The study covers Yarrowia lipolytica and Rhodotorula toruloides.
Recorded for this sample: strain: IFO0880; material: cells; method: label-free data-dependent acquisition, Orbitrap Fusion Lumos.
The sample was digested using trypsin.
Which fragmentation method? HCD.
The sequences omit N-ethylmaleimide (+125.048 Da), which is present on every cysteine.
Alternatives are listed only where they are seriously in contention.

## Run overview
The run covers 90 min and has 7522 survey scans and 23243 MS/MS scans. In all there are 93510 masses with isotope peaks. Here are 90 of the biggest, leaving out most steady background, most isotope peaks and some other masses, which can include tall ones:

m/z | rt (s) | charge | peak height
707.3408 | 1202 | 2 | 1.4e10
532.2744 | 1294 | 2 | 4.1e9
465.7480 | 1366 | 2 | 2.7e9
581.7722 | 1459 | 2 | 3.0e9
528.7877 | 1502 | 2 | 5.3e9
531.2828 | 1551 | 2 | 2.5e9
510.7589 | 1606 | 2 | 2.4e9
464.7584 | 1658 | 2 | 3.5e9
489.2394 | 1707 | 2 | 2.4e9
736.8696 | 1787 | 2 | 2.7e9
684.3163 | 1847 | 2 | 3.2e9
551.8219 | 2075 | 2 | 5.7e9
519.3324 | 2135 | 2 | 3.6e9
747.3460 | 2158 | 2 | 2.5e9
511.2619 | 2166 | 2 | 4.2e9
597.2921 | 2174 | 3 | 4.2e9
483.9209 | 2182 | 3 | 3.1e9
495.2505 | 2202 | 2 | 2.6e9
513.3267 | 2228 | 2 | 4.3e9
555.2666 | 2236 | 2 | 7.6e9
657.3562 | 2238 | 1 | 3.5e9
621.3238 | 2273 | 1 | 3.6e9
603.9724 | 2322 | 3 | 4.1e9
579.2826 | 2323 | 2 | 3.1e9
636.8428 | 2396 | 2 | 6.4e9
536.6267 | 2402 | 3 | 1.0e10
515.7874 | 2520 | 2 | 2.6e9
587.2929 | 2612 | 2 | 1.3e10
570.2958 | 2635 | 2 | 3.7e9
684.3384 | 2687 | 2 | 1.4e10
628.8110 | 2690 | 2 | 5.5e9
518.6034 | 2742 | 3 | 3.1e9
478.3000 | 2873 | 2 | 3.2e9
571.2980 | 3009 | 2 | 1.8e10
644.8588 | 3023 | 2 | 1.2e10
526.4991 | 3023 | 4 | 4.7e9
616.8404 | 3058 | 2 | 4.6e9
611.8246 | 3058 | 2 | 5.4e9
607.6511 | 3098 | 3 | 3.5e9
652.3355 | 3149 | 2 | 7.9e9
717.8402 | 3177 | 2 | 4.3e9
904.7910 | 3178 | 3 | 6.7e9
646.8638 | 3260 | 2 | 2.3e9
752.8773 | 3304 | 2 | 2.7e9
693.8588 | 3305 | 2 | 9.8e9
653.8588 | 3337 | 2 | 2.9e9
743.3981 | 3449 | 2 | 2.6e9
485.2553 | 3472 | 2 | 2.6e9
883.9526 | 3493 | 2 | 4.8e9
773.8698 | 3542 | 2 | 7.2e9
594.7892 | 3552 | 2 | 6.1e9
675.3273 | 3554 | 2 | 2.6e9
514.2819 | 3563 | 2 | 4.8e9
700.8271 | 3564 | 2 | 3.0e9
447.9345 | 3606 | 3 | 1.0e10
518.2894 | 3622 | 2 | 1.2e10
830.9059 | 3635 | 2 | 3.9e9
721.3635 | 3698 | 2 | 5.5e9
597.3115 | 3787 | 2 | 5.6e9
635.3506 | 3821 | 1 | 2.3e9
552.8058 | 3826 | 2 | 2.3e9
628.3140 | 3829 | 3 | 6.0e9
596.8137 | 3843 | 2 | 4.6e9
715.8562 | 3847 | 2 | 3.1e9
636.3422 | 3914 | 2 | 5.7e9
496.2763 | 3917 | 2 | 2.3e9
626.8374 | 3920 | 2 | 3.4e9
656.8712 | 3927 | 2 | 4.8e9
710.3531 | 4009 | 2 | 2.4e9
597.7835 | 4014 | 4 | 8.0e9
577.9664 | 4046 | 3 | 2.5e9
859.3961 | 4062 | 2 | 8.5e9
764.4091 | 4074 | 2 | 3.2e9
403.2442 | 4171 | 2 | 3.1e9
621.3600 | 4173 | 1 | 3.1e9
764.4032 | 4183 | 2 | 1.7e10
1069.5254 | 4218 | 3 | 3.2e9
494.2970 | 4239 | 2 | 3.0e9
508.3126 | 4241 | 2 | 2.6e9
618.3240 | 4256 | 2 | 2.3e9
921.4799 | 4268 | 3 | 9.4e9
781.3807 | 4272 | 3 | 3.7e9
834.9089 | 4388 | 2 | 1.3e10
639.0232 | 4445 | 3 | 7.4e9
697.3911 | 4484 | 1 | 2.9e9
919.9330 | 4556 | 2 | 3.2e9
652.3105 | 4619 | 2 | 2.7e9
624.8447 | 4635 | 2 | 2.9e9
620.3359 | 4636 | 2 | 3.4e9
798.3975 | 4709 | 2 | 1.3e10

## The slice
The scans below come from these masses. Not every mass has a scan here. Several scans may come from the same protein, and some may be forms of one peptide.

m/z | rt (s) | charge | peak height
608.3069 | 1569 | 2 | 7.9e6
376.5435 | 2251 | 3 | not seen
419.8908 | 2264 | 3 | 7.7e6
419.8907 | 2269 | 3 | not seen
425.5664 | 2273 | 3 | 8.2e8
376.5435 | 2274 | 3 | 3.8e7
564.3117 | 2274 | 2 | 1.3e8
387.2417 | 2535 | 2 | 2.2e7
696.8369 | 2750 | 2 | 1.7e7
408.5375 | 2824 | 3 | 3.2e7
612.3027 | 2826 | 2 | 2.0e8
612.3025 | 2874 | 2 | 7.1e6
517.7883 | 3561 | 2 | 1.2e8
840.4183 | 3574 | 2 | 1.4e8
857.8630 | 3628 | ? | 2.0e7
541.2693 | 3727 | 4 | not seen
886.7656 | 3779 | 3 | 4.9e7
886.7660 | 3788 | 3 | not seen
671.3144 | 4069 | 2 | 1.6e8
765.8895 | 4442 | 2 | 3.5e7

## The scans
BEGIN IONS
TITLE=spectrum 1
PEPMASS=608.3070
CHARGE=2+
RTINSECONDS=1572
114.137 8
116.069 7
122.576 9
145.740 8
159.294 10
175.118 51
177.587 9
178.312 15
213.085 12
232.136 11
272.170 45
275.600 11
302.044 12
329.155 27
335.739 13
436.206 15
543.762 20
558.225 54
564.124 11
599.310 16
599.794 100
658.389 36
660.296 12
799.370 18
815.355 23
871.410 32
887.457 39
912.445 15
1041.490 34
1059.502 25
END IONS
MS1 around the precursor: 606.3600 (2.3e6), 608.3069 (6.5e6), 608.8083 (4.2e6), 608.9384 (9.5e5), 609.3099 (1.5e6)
Sequence: RGDNDLQLER, 99%
Identified fragments: {"prec-NH3^2": 599.794, "b5": 558.225, "y1": 175.118, "y7": 887.457, "y5": 658.389, "b9": 1041.490, "b3": 329.155, "y9": 1059.502, "b7": 799.370, "prec-H2O^2": 599.310, "b8": 912.445}

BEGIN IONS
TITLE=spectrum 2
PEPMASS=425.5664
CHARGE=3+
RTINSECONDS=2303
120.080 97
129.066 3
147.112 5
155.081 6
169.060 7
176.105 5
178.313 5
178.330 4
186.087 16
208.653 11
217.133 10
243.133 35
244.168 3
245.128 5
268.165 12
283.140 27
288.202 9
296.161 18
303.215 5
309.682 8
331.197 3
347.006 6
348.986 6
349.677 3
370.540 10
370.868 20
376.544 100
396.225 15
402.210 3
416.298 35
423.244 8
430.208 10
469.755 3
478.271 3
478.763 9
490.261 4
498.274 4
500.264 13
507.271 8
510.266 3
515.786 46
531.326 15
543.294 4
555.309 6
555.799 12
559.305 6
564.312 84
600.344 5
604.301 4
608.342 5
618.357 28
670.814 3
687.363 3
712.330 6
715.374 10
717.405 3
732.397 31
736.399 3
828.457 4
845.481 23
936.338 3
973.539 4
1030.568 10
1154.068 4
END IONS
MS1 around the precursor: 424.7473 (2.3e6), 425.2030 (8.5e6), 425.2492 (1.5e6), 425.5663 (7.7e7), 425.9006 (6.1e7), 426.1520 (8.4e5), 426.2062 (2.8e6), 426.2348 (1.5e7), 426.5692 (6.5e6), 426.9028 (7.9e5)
Sequence: FPGQLNSDLRK, 99%
Identified fragments: {"y10^3": 376.544, "immonium F": 120.080, "y10^2": 564.312, "y9^2": 515.786, "y3": 416.298, "y6": 732.397, "y5": 618.357, "internal-PGQ": 283.140, "y7": 845.481, "internal-GQ": 186.087, "y4": 531.326, "internal-PGQL": 396.225, "b10-H2O^2": 555.799, "y3^2": 208.653, "a2": 217.133, "y9": 1030.568, "y6-NH3": 715.374, "b4": 430.208, "y8-NH3^2": 478.763, "y5^2": 309.682, "y7^2": 423.244, "y9-NH3^2": 507.271, "internal-PG": 155.081, "y10-H2O^2": 555.309, "y1": 147.112, "y5-H2O": 600.344, "y2": 303.215, "b2": 245.128, "b5": 543.294, "y8": 973.539, "y7-NH3": 828.457, "y8-H2O^2": 478.271, "internal-PGQLN": 510.266}

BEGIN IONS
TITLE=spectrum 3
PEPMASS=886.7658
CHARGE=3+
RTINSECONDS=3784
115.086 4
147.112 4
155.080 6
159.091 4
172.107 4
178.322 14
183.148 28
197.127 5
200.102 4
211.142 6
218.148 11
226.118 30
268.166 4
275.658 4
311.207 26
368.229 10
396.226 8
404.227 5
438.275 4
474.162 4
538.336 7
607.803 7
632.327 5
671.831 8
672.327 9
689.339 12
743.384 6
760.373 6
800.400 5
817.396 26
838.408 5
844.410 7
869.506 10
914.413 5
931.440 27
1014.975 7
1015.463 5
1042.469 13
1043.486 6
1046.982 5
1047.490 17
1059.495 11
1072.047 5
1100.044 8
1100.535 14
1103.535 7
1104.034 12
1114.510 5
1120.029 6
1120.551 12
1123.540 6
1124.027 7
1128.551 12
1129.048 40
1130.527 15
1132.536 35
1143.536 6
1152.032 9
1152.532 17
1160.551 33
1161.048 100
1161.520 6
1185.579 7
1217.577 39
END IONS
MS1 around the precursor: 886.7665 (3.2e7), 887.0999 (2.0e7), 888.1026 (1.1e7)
Sequence: AGPLGGLFRPDNM(+15.99)VSAQNGAGNNWAK, 99%
Identified fragments: {"y12": 1217.577, "y22^2": 1160.551, "b3": 226.118, "y9": 931.440, "y8": 817.396, "y22-NH3^2 13C": 1152.532, "y11": 1130.527, "y10-NH3": 1042.469, "y6": 689.339, "y22-CH4SO^2": 1128.551, "y20^2 13C": 1104.034, "y2": 218.148, "y10": 1059.495, "b9": 869.506, "a5": 368.229, "y22-NH3^2": 1152.032, "b13^2 13C": 672.327, "b5": 396.226, "b13^2": 671.831, "y20^2": 1103.535, "y7": 760.373, "y21-NH3^2": 1123.540, "y3": 404.227, "b16^2": 800.400, "y19^2": 1046.982, "y9-NH3": 914.413, "y5": 632.327, "internal-PDNM(+15.99)": 474.162, "y1": 147.112, "immonium W": 159.091, "internal-GPL": 268.166}

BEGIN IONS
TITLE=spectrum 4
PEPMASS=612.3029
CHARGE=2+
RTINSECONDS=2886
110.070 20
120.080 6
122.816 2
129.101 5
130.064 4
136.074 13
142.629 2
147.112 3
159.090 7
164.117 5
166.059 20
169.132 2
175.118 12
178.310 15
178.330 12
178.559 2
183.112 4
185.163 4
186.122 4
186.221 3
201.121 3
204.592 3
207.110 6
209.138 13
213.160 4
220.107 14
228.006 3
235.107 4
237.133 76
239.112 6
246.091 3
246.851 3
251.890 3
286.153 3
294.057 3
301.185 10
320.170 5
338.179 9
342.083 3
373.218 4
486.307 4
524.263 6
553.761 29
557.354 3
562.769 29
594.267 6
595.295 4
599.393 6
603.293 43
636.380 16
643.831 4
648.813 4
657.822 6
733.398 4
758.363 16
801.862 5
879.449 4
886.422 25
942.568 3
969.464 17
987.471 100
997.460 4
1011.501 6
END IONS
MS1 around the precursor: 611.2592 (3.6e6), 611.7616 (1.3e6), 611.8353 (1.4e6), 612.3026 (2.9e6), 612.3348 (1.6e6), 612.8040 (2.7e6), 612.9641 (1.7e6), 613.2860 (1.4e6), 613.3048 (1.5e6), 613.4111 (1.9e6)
Sequence: VHTQFSAMFR, 99%
Identified fragments: {"y8": 987.471, "b2": 237.133, "prec-H2O^2": 603.293, "y9^2": 562.769, "y9-H2O^2": 553.761, "y7": 886.422, "immonium H": 110.070, "y8-H2O": 969.464, "y6": 758.363, "a2": 209.138, "y1": 175.118, "b3": 338.179, "internal-HT": 239.112, "immonium F": 120.080, "y5-NH3": 594.267, "internal-FS-CO": 207.110, "y4": 524.263, "b3-H2O": 320.170, "internal-FS": 235.107, "b5-H2O": 595.295}

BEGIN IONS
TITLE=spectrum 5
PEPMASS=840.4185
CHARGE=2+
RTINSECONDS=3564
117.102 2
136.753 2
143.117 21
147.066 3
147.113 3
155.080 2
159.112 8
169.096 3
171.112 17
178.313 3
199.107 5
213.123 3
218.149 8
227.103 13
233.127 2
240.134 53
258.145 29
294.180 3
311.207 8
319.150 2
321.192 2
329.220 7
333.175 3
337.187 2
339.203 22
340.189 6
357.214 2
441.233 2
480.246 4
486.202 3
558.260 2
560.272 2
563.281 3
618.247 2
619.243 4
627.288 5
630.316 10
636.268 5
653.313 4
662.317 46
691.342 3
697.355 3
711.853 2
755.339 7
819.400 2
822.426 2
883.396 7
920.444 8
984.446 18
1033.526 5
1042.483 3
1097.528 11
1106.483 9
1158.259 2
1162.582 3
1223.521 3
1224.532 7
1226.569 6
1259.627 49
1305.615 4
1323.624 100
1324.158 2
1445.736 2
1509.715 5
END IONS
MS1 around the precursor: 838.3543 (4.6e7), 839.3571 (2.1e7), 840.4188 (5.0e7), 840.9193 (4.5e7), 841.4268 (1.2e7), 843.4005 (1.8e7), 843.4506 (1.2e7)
Sequence: AVSVPELTQQM(+15.99)FDAK, 99%
Identified fragments: {"y11": 1323.624, "b3-H2O": 240.134, "y11-CH4SO": 1259.627, "y11^2": 662.317, "b3": 258.145, "b4-H2O": 339.203, "a2": 143.117, "y8": 984.446, "b2": 171.112, "internal-PE": 227.103, "y9": 1097.528, "y11-CH4SO^2": 630.316, "y2": 218.149, "y8-CH4SO": 920.444, "y7": 883.396, "y6": 755.339, "a4": 329.220, "internal-PEL": 340.189, "y10": 1226.569, "y13": 1509.715, "internal-PE-CO": 199.107, "y5": 627.288, "y9-CH4SO": 1033.526, "y11-H2O^2": 653.313, "y4": 480.246, "y11-H2O": 1305.615, "y5-CH4SO": 563.281, "y3": 333.175, "internal-PELTQQ": 697.355, "y1": 147.113, "y6-CH4SO": 691.342, "b4": 357.214, "y7-CH4SO": 819.400, "internal-PELT": 441.233, "y12^2": 711.853}

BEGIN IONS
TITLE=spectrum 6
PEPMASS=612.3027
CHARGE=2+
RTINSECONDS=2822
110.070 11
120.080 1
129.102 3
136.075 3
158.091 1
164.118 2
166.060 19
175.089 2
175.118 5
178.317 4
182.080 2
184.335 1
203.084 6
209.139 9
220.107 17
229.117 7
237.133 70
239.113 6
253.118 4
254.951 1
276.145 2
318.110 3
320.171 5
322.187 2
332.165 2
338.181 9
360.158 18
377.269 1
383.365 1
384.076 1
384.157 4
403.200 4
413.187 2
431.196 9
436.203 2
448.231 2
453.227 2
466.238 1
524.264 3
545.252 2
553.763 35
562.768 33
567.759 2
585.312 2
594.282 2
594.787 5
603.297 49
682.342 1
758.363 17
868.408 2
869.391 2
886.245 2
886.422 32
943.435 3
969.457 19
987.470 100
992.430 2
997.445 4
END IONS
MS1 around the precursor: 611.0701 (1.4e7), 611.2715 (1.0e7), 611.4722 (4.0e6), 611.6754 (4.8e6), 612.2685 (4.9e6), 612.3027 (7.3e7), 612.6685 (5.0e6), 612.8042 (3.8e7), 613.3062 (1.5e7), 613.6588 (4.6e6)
The same precursor as scan 4. Recurring here: that scan's b2, b3, y1, y4, y6, y7, y8 and y9^2.
Sequence: VHTQFSAMFR, 99%
Identified fragments: {"y8": 987.470, "b2": 237.133, "prec-H2O^2": 603.297, "y9-H2O^2": 553.763, "y9^2": 562.768, "y7": 886.422, "y8-H2O": 969.457, "y6": 758.363, "immonium H": 110.070, "a2": 209.139, "b3": 338.181, "internal-AM": 203.084, "internal-HT": 239.113, "b3-H2O": 320.171, "y1": 175.118, "y4": 524.264, "y2": 322.187, "b4-H2O": 448.231, "y7-H2O": 868.408, "internal-AM-CO": 175.089, "y3": 453.227, "y7-NH3": 869.391, "y3-NH3": 436.203, "immonium F": 120.080, "b4": 466.238, "y1-NH3": 158.091}

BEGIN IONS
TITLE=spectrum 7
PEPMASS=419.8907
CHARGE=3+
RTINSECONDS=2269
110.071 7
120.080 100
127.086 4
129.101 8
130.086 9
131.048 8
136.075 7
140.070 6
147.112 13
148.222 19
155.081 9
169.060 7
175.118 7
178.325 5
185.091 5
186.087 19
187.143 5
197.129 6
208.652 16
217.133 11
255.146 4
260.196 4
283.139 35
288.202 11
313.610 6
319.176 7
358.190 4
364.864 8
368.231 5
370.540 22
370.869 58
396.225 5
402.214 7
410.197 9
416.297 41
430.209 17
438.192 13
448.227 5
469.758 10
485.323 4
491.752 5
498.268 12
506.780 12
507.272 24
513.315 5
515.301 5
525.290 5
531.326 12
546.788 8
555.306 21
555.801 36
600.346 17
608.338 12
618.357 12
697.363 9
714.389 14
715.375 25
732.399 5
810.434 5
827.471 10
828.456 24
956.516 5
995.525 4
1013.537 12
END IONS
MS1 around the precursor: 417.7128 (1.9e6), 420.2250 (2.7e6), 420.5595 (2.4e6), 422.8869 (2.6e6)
Relative to scan 2, the neutral mass is about 17.03 Da lighter. Recurring here: scan 2's b4, y1, y3, y3^2, y4 and y5. Shifted by that mass, divided by the ion's charge: scan 2's y6 to 715.375, y7 to 828.456, y8 to 956.516, y9 to 1013.537, y9^2 to 507.272.
Sequence: FPGQLN(-17.03)SDLRK, 75%
Identified fragments: {"immonium F": 120.080, "y10^3": 370.869, "y3": 416.297, "y10^2": 555.801, "internal-PGQ": 283.139, "y6": 715.375, "y9^2": 507.272, "y7": 828.456, "internal-GQ": 186.087, "y5-H2O": 600.346, "b4": 430.209, "y3^2": 208.652, "y1": 147.112, "y5": 618.357, "y4": 531.326, "y9-H2O^2": 498.268, "y9": 1013.537, "a2": 217.133, "y8-H2O^2": 469.758, "internal-PG": 155.081, "y1-NH3": 130.086, "y6-H2O": 697.363, "y1-H2O": 129.101, "y10-H2O^2": 546.788, "a4": 402.214, "y4-H2O": 513.315, "internal-PGQL": 396.225, "y8": 956.516, "internal-PG-CO": 127.086, "y9-H2O": 995.525, "y6^2": 358.190}

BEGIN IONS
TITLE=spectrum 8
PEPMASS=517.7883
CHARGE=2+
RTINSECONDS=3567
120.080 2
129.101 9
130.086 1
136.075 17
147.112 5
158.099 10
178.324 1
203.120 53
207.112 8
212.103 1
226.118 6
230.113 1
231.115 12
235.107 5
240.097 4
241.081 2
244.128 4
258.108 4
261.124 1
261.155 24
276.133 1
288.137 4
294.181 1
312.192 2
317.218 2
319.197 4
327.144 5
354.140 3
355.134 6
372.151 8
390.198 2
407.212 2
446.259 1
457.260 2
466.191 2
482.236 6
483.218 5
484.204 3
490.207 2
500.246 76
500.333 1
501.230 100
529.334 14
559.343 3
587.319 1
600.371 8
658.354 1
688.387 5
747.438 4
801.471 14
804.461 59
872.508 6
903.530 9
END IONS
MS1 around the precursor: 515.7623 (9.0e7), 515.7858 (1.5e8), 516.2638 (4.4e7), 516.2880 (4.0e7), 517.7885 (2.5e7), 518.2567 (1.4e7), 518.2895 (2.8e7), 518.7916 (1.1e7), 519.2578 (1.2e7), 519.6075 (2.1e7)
Sequence: MVGFAPLTAK, 99%
Identified fragments: {"y8": 804.461, "a2": 203.120, "y5": 529.334, "b2": 231.115, "y1-H2O": 129.101, "y9": 903.530, "y6": 600.371, "y1": 147.112, "y7": 747.438, "b3": 288.137, "y3": 319.197, "immonium F": 120.080, "internal-PLT": 312.192, "internal-GFA": 276.133, "internal-PLT-H2O": 294.181, "y1-NH3": 130.086}

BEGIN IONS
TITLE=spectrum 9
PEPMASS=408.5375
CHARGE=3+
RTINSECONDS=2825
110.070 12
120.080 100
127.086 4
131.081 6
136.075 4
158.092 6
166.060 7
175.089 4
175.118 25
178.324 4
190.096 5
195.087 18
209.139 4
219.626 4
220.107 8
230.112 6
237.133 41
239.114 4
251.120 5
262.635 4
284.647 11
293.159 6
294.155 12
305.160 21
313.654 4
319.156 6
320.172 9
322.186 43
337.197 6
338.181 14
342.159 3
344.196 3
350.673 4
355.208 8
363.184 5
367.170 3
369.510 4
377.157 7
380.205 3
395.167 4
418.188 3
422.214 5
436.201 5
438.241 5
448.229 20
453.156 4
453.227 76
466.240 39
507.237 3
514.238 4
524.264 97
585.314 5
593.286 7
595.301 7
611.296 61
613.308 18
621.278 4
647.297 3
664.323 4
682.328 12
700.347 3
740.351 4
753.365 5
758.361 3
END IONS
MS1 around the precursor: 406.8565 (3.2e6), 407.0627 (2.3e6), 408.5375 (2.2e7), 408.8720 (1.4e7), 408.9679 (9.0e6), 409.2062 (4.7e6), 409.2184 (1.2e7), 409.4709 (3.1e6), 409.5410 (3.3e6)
The same neutral mass as scan 6, at another charge and at about the same time. Shared peaks include scan 6's b2, b3, b4, y1, y2, y3, y4 and y6.
Sequence: VHTQFSAMFR, 99%
Identified fragments: {"immonium F": 120.080, "y4": 524.264, "y3": 453.227, "y5": 611.296, "y2": 322.186, "b2": 237.133, "b4": 466.240, "y1": 175.118, "y2-NH3": 305.160, "b4-H2O": 448.229, "b5": 613.308, "b3": 338.181, "immonium H": 110.070, "b6-H2O": 682.328, "b3-H2O": 320.172, "b5-H2O": 595.301, "y5-H2O": 593.286, "internal-TQ": 230.112, "y1-NH3": 158.092, "a5": 585.314, "b7-H2O": 753.365, "y3-NH3": 436.201, "a4": 438.241, "internal-HT": 239.114, "y4^2": 262.635, "y6-H2O": 740.351, "internal-HTQF": 514.238, "b6^2": 350.673, "a2": 209.139, "y6": 758.361, "internal-HTQ": 367.170, "b6-NH3^2": 342.159, "y4-NH3": 507.237}

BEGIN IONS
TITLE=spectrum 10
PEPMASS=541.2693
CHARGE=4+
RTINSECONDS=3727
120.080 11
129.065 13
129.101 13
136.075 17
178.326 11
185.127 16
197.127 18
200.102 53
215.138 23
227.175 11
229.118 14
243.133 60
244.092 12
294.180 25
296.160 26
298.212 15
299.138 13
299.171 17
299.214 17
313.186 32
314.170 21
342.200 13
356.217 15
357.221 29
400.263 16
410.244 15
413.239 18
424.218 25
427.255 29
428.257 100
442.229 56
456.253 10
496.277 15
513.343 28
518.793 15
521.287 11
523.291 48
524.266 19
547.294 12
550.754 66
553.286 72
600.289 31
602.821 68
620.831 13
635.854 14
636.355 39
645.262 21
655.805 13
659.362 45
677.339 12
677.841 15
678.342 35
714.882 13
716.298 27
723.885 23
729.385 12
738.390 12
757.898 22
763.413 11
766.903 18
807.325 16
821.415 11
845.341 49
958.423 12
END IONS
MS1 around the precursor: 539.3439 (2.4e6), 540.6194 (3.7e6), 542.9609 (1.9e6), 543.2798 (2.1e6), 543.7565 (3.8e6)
Sequence: GHYTEGAELVDQVM(+15.99)DVVRK, 90%
Identified fragments: {"y9^2": 553.286, "y10^2": 602.821, "internal-VDQV": 442.229, "b8": 845.341, "y11^2": 659.362, "b7": 716.298, "internal-AEL-H2O": 296.160, "y12^2": 723.885, "internal-AEL": 314.170, "b6": 645.262, "internal-AELV": 413.239, "immonium Y": 136.075, "y1-H2O": 129.101, "y12-H2O^2": 714.882, "internal-ELV": 342.200, "b9": 958.423, "y6": 763.413, "y9-CH4SO^2": 521.287}

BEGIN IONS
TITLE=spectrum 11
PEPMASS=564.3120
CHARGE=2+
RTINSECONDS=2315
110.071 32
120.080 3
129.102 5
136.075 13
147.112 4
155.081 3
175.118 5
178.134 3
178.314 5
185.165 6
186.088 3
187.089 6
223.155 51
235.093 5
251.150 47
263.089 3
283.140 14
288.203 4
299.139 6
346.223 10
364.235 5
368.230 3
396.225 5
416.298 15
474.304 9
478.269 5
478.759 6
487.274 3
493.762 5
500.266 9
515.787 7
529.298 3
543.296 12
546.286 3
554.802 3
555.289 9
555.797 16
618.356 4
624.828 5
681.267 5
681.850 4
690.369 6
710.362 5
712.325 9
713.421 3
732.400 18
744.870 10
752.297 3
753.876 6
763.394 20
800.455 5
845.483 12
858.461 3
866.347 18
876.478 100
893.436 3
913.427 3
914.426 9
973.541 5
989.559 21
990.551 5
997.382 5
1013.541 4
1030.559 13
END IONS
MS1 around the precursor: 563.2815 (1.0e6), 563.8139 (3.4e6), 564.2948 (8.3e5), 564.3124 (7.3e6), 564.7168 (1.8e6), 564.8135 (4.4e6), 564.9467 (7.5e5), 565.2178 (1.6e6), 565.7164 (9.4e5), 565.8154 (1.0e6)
Compared with scan 2, this peptide measures about 147.07 Da lighter. The two peak together, so the shorter may have broken off the longer in the ion source. Recurring here: that scan's y1, y3, y5, y6, y7, y8, y9 and y9^2. Shifted by that mass: scan 2's b4 to 283.140 (b3 here), b5 to 396.225 (b4 here).
Sequence: PGQLNSDLRK, 99%
Identified fragments: {"y6": 732.400, "prec-NH3^2": 555.797, "y3": 416.298, "b3": 283.140, "y9": 1030.559, "y7": 845.483, "b7": 712.325, "y9^2": 515.787, "y8-NH3^2": 478.759, "b4": 396.225, "y8": 973.541, "y1-H2O": 129.102, "y8-H2O^2": 478.269, "y5": 618.356, "y1": 147.112, "y9-NH3": 1013.541, "y8^2": 487.274, "b2": 155.081, "a4": 368.230}

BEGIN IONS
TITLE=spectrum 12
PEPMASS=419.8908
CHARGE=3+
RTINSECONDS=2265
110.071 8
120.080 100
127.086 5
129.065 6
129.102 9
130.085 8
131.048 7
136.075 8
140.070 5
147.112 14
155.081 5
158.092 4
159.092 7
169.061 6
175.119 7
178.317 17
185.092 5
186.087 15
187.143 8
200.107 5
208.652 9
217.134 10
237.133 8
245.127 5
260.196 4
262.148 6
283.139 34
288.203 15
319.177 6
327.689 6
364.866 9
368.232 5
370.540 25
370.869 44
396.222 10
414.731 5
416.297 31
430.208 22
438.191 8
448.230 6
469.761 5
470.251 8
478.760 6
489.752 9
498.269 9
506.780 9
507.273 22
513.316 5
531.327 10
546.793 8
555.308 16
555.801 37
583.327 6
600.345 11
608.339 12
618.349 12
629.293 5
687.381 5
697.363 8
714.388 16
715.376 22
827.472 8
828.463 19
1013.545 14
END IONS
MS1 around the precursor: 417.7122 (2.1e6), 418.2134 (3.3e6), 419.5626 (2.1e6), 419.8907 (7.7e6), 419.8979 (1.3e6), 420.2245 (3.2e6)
Against scan 2, this peptide measures about 17.03 Da lighter. The peaks in common include that scan's b2, b4, y1, y3, y3^2, y4 and y5. Moved by the same mass, divided by the ion's charge: that scan's y6 to 715.376, y7 to 828.463, y7^2 to 414.731, y9 to 1013.545, y9^2 to 507.273.
Sequence: FPGQLN(-17.03)SDLRK, 75%
Identified fragments: {"immonium F": 120.080, "y10^3": 370.869, "y10^2": 555.801, "internal-PGQ": 283.139, "y3": 416.297, "y9^2": 507.273, "y6": 715.376, "b4": 430.208, "y7": 828.463, "internal-GQ": 186.087, "y9": 1013.545, "y1": 147.112, "y5": 618.349, "y5-H2O": 600.345, "y4": 531.327, "internal-PGQL": 396.222, "a2": 217.134, "y9-H2O^2": 498.269, "y3^2": 208.652, "y1-H2O": 129.102, "y8-NH3^2": 470.251, "y1-NH3": 130.085, "y6-H2O": 697.363, "y10-H2O^2": 546.793, "y8^2": 478.760, "y4-H2O": 513.316, "internal-PG": 155.081, "b2": 245.127, "y8-H2O^2": 469.761, "y7^2": 414.731, "internal-PG-CO": 127.086, "internal-GQ-CO": 158.092}

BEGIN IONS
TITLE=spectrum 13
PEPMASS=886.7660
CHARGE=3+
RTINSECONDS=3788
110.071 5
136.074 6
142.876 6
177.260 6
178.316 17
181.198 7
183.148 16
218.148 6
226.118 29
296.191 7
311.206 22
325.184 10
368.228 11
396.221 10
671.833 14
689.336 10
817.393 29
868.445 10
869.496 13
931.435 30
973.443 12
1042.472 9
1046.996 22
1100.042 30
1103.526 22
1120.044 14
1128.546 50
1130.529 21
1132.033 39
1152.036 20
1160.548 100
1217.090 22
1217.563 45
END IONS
The same precursor as scan 3 and at about the same time. Shared peaks include scan 3's y6, y8, y9, y11, y12, y19^2, y20^2 and y22^2.
Sequence: AGPLGGLFRPDNM(+15.99)VSAQNGAGNNWAK, 99%
Identified fragments: {"y22^2": 1160.548, "y22-CH4SO^2": 1128.546, "y12": 1217.563, "y21^2": 1132.033, "y21-CH4SO^2": 1100.042, "y9": 931.435, "y8": 817.393, "b3": 226.118, "y19^2": 1046.996, "y20^2": 1103.526, "y23^2": 1217.090, "y11": 1130.529, "y22-NH3^2": 1152.036, "b13^2": 671.833, "b9": 869.496, "y18^2": 973.443, "a5": 368.228, "b5": 396.221, "internal-GPLG": 325.184, "y6": 689.336, "y10-NH3": 1042.472, "y2": 218.148}

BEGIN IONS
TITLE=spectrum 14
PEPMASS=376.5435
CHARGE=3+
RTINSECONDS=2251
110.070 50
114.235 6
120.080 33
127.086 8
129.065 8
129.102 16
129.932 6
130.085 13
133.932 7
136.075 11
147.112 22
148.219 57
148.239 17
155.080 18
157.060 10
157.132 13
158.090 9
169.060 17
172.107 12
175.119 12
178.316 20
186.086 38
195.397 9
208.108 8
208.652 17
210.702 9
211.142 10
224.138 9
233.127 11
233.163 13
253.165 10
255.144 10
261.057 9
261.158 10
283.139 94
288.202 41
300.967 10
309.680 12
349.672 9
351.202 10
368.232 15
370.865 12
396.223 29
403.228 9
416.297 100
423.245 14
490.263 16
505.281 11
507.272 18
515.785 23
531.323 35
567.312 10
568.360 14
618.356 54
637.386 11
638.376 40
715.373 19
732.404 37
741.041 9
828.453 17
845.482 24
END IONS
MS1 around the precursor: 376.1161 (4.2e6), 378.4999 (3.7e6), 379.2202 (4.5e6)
Same neutral mass as scan 11, in a different charge state. Shared peaks include scan 11's b3, b4, y1, y3, y5, y6, y7 and y9^2.
Sequence: PGQLNSDLRK, 99%
Identified fragments: {"y3": 416.297, "b3": 283.139, "y5": 618.356, "internal-GQ": 186.086, "y6": 732.404, "y4": 531.323, "b4": 396.223, "y7": 845.482, "y9^2": 515.785, "y1": 147.112, "y6-NH3": 715.373, "y9-NH3^2": 507.272, "b2": 155.080, "y7-NH3": 828.453, "y3^2": 208.652, "y1-H2O": 129.102, "y7^2": 423.245, "y1-NH3": 130.085, "prec-NH3^3": 370.865, "y5^2": 309.680, "a3": 255.144, "internal-GQ-CO": 158.090, "a2": 127.086}

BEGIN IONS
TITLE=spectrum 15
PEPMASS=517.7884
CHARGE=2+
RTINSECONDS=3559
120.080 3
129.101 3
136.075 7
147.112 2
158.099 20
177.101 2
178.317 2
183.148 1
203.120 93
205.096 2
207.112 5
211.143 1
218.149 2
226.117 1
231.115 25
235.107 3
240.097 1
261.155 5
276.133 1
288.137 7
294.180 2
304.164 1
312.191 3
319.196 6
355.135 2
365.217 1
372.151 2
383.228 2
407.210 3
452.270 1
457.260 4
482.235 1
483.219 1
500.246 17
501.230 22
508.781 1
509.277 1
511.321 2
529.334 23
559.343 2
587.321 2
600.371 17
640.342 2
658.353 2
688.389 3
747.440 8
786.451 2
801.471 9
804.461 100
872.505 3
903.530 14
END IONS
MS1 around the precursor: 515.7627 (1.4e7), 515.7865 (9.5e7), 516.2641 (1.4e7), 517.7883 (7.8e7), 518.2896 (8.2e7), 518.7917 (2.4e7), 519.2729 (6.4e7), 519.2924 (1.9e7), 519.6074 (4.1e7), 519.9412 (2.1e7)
The same precursor as scan 8 and at about the same time. Recurring here: scan 8's b3, y1, y3, y5, y6, y7, y8 and y9.
Sequence: MVGFAPLTAK, 99%
Identified fragments: {"y8": 804.461, "a2": 203.120, "b2": 231.115, "y5": 529.334, "y6": 600.371, "y9": 903.530, "y7": 747.440, "b3": 288.137, "y3": 319.196, "y1-H2O": 129.101, "internal-PLT": 312.191, "immonium F": 120.080, "y1": 147.112, "internal-GF-CO": 177.101, "y2": 218.149, "internal-PLT-H2O": 294.180, "internal-APLT": 383.228, "y5-H2O": 511.321, "internal-GF": 205.096, "y8-H2O": 786.451, "internal-GFA": 276.133, "internal-VGF": 304.164, "prec-NH3^2": 509.277, "internal-PL": 211.143, "y7-H2O^2": 365.217, "y9^2": 452.270, "internal-PL-CO": 183.148, "prec-H2O^2": 508.781}

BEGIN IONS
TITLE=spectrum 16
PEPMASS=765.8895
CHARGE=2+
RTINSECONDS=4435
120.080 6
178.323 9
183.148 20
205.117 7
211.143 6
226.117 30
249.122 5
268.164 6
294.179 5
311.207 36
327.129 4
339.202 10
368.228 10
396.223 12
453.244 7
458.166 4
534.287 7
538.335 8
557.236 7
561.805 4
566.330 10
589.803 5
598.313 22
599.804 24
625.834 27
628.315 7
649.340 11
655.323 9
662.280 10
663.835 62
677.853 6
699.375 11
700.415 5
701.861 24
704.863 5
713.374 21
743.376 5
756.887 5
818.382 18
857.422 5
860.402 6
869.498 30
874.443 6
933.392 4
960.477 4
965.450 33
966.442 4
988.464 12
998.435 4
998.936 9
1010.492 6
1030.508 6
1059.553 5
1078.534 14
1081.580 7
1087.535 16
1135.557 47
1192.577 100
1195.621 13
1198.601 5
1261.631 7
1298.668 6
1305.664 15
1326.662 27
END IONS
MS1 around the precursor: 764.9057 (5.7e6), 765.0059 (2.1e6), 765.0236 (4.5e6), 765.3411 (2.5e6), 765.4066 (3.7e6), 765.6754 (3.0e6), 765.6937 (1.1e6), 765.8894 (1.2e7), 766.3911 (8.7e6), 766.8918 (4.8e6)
Compared with scan 3, the neutral mass is about 1127.51 Da lighter. The peaks in common include that scan's b3, b5 and b9.
Sequence: AGPLGGLFRPDNMVS, 99%
Identified fragments: {"y11": 1192.577, "b13^2": 663.835, "y10": 1135.557, "a4": 311.207, "y8": 965.450, "b9": 869.498, "b3": 226.117, "b13": 1326.662, "y13^2": 701.861, "b12^2": 598.313, "b14^2": 713.374, "internal-PL-CO": 183.148, "y7": 818.382, "y12": 1305.664, "y9": 1078.534, "b12": 1195.621, "b5": 396.223, "y6": 662.280, "a5": 368.228, "b4": 339.202, "b7": 566.330, "b13-NH3^2": 655.323, "a7": 538.335, "b11": 1081.580, "internal-PDNMV": 557.236, "b6": 453.244, "y2": 205.117, "immonium F": 120.080, "internal-PL": 211.143, "internal-GPL": 268.164, "a13": 1298.668, "prec-H2O^2": 756.887, "b12-NH3^2": 589.803, "internal-PDN": 327.129, "internal-PDNM": 458.166}

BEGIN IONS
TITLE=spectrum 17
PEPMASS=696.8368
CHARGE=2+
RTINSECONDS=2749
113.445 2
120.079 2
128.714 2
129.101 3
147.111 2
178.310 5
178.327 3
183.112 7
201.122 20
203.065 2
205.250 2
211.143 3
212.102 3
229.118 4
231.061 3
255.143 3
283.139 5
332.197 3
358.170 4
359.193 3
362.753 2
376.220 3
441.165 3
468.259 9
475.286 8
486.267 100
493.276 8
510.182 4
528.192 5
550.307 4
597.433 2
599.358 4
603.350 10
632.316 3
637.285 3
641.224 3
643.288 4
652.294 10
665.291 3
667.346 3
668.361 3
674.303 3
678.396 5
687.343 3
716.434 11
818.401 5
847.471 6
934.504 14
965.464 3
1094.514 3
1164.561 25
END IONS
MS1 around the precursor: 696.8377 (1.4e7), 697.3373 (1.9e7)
Sequence: EVDDSMLQVQTK, 99%
Identified fragments: {"y10": 1164.561, "a2": 201.122, "y8": 934.504, "y6": 716.434, "y5": 603.350, "y4": 475.286, "y7": 847.471, "b5-H2O": 528.192, "b2": 229.118, "y3": 376.220, "b4-H2O": 441.165, "y1-H2O": 129.101, "y11^2": 632.316, "y3-NH3": 359.193, "y1": 147.111}

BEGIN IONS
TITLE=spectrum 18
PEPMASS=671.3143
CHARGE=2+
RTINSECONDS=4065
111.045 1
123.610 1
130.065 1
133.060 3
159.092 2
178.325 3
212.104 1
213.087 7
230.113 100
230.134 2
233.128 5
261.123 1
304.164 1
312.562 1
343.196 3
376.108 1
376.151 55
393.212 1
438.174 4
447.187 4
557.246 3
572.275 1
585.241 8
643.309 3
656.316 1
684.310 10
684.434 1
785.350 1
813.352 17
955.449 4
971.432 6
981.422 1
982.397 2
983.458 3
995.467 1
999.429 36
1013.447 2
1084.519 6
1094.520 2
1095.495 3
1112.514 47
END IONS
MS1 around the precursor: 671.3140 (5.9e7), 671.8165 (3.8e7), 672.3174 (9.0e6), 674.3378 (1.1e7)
Sequence: NADHFVEWIPN, 99%
Identified fragments: {"y2": 230.113, "b9": 1112.514, "b8": 999.429, "b7": 813.352, "b6": 684.310, "b5": 585.241, "y2-NH3": 213.087, "a9": 1084.519, "a8": 971.432, "b4": 438.174, "y1": 133.060, "b9-NH3": 1095.495, "a5": 557.246, "y3": 343.196, "b8-NH3": 982.397, "immonium W": 159.092, "b8-H2O": 981.422, "a6": 656.316, "y2-H2O": 212.104}

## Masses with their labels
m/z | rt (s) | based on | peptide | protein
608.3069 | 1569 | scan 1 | RGDNDLQLER | a variant or close relative of Tubulin beta chain (A0A061BKD4)
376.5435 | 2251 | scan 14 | PGQLNSDLRK | Tubulin beta chain (A0A061BKD4)
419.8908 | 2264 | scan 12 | FPGQLN(-17.03)SDLRK (uncertain) | Tubulin beta chain (A0A061BKD4), if the peptide is right
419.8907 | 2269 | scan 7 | FPGQLN(-17.03)SDLRK (uncertain) | Tubulin beta chain (A0A061BKD4), if the peptide is right
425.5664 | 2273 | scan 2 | FPGQLNSDLRK | Tubulin beta chain (A0A061BKD4)
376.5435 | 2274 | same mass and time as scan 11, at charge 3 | PGQLNSDLRK | Tubulin beta chain (A0A061BKD4)
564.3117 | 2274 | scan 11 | PGQLNSDLRK | Tubulin beta chain (A0A061BKD4)
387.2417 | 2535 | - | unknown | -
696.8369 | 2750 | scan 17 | EVDDSMLQVQTK | a variant or close relative of Tubulin beta chain (A0A061BKD4)
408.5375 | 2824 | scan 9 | VHTQFSAMFR | a variant or close relative of Tubulin beta chain (A0A061BKD4)
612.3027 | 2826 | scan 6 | VHTQFSAMFR | a variant or close relative of Tubulin beta chain (A0A061BKD4)
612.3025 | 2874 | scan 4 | VHTQFSAMFR | a variant or close relative of Tubulin beta chain (A0A061BKD4)
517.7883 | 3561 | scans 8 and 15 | MVGFAPLTAK | a variant or close relative of Tubulin beta chain (A0A061BKD4)
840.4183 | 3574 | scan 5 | AVSVPELTQQM(+15.99)FDAK | Tubulin beta chain (A0A061BKD4)
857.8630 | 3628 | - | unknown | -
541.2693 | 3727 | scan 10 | GHYTEGAELVDQVM(+15.99)DVVRK | Tubulin beta chain (A0A061BKD4)
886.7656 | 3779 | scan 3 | AGPLGGLFRPDNM(+15.99)VSAQNGAGNNWAK | a variant or close relative of Tubulin beta chain (A0A061BKD4)
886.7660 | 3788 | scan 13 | AGPLGGLFRPDNM(+15.99)VSAQNGAGNNWAK | a variant or close relative of Tubulin beta chain (A0A061BKD4)
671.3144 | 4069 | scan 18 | NADHFVEWIPN | Tubulin beta chain (A0A061BKD4)
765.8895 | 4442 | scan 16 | AGPLGGLFRPDNMVS | a variant or close relative of Tubulin beta chain (A0A061BKD4)

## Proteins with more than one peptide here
- Scans 1, 2, 3, 4, 5, 6, 8, 9, 10, 11, 13, 14, 15, 16, 17 and 18: 11 peptides of Tubulin beta chain (RHTO0S_14e04038g, A0A061BKD4) or of its close relatives. Scans 7 and 12 may belong here too.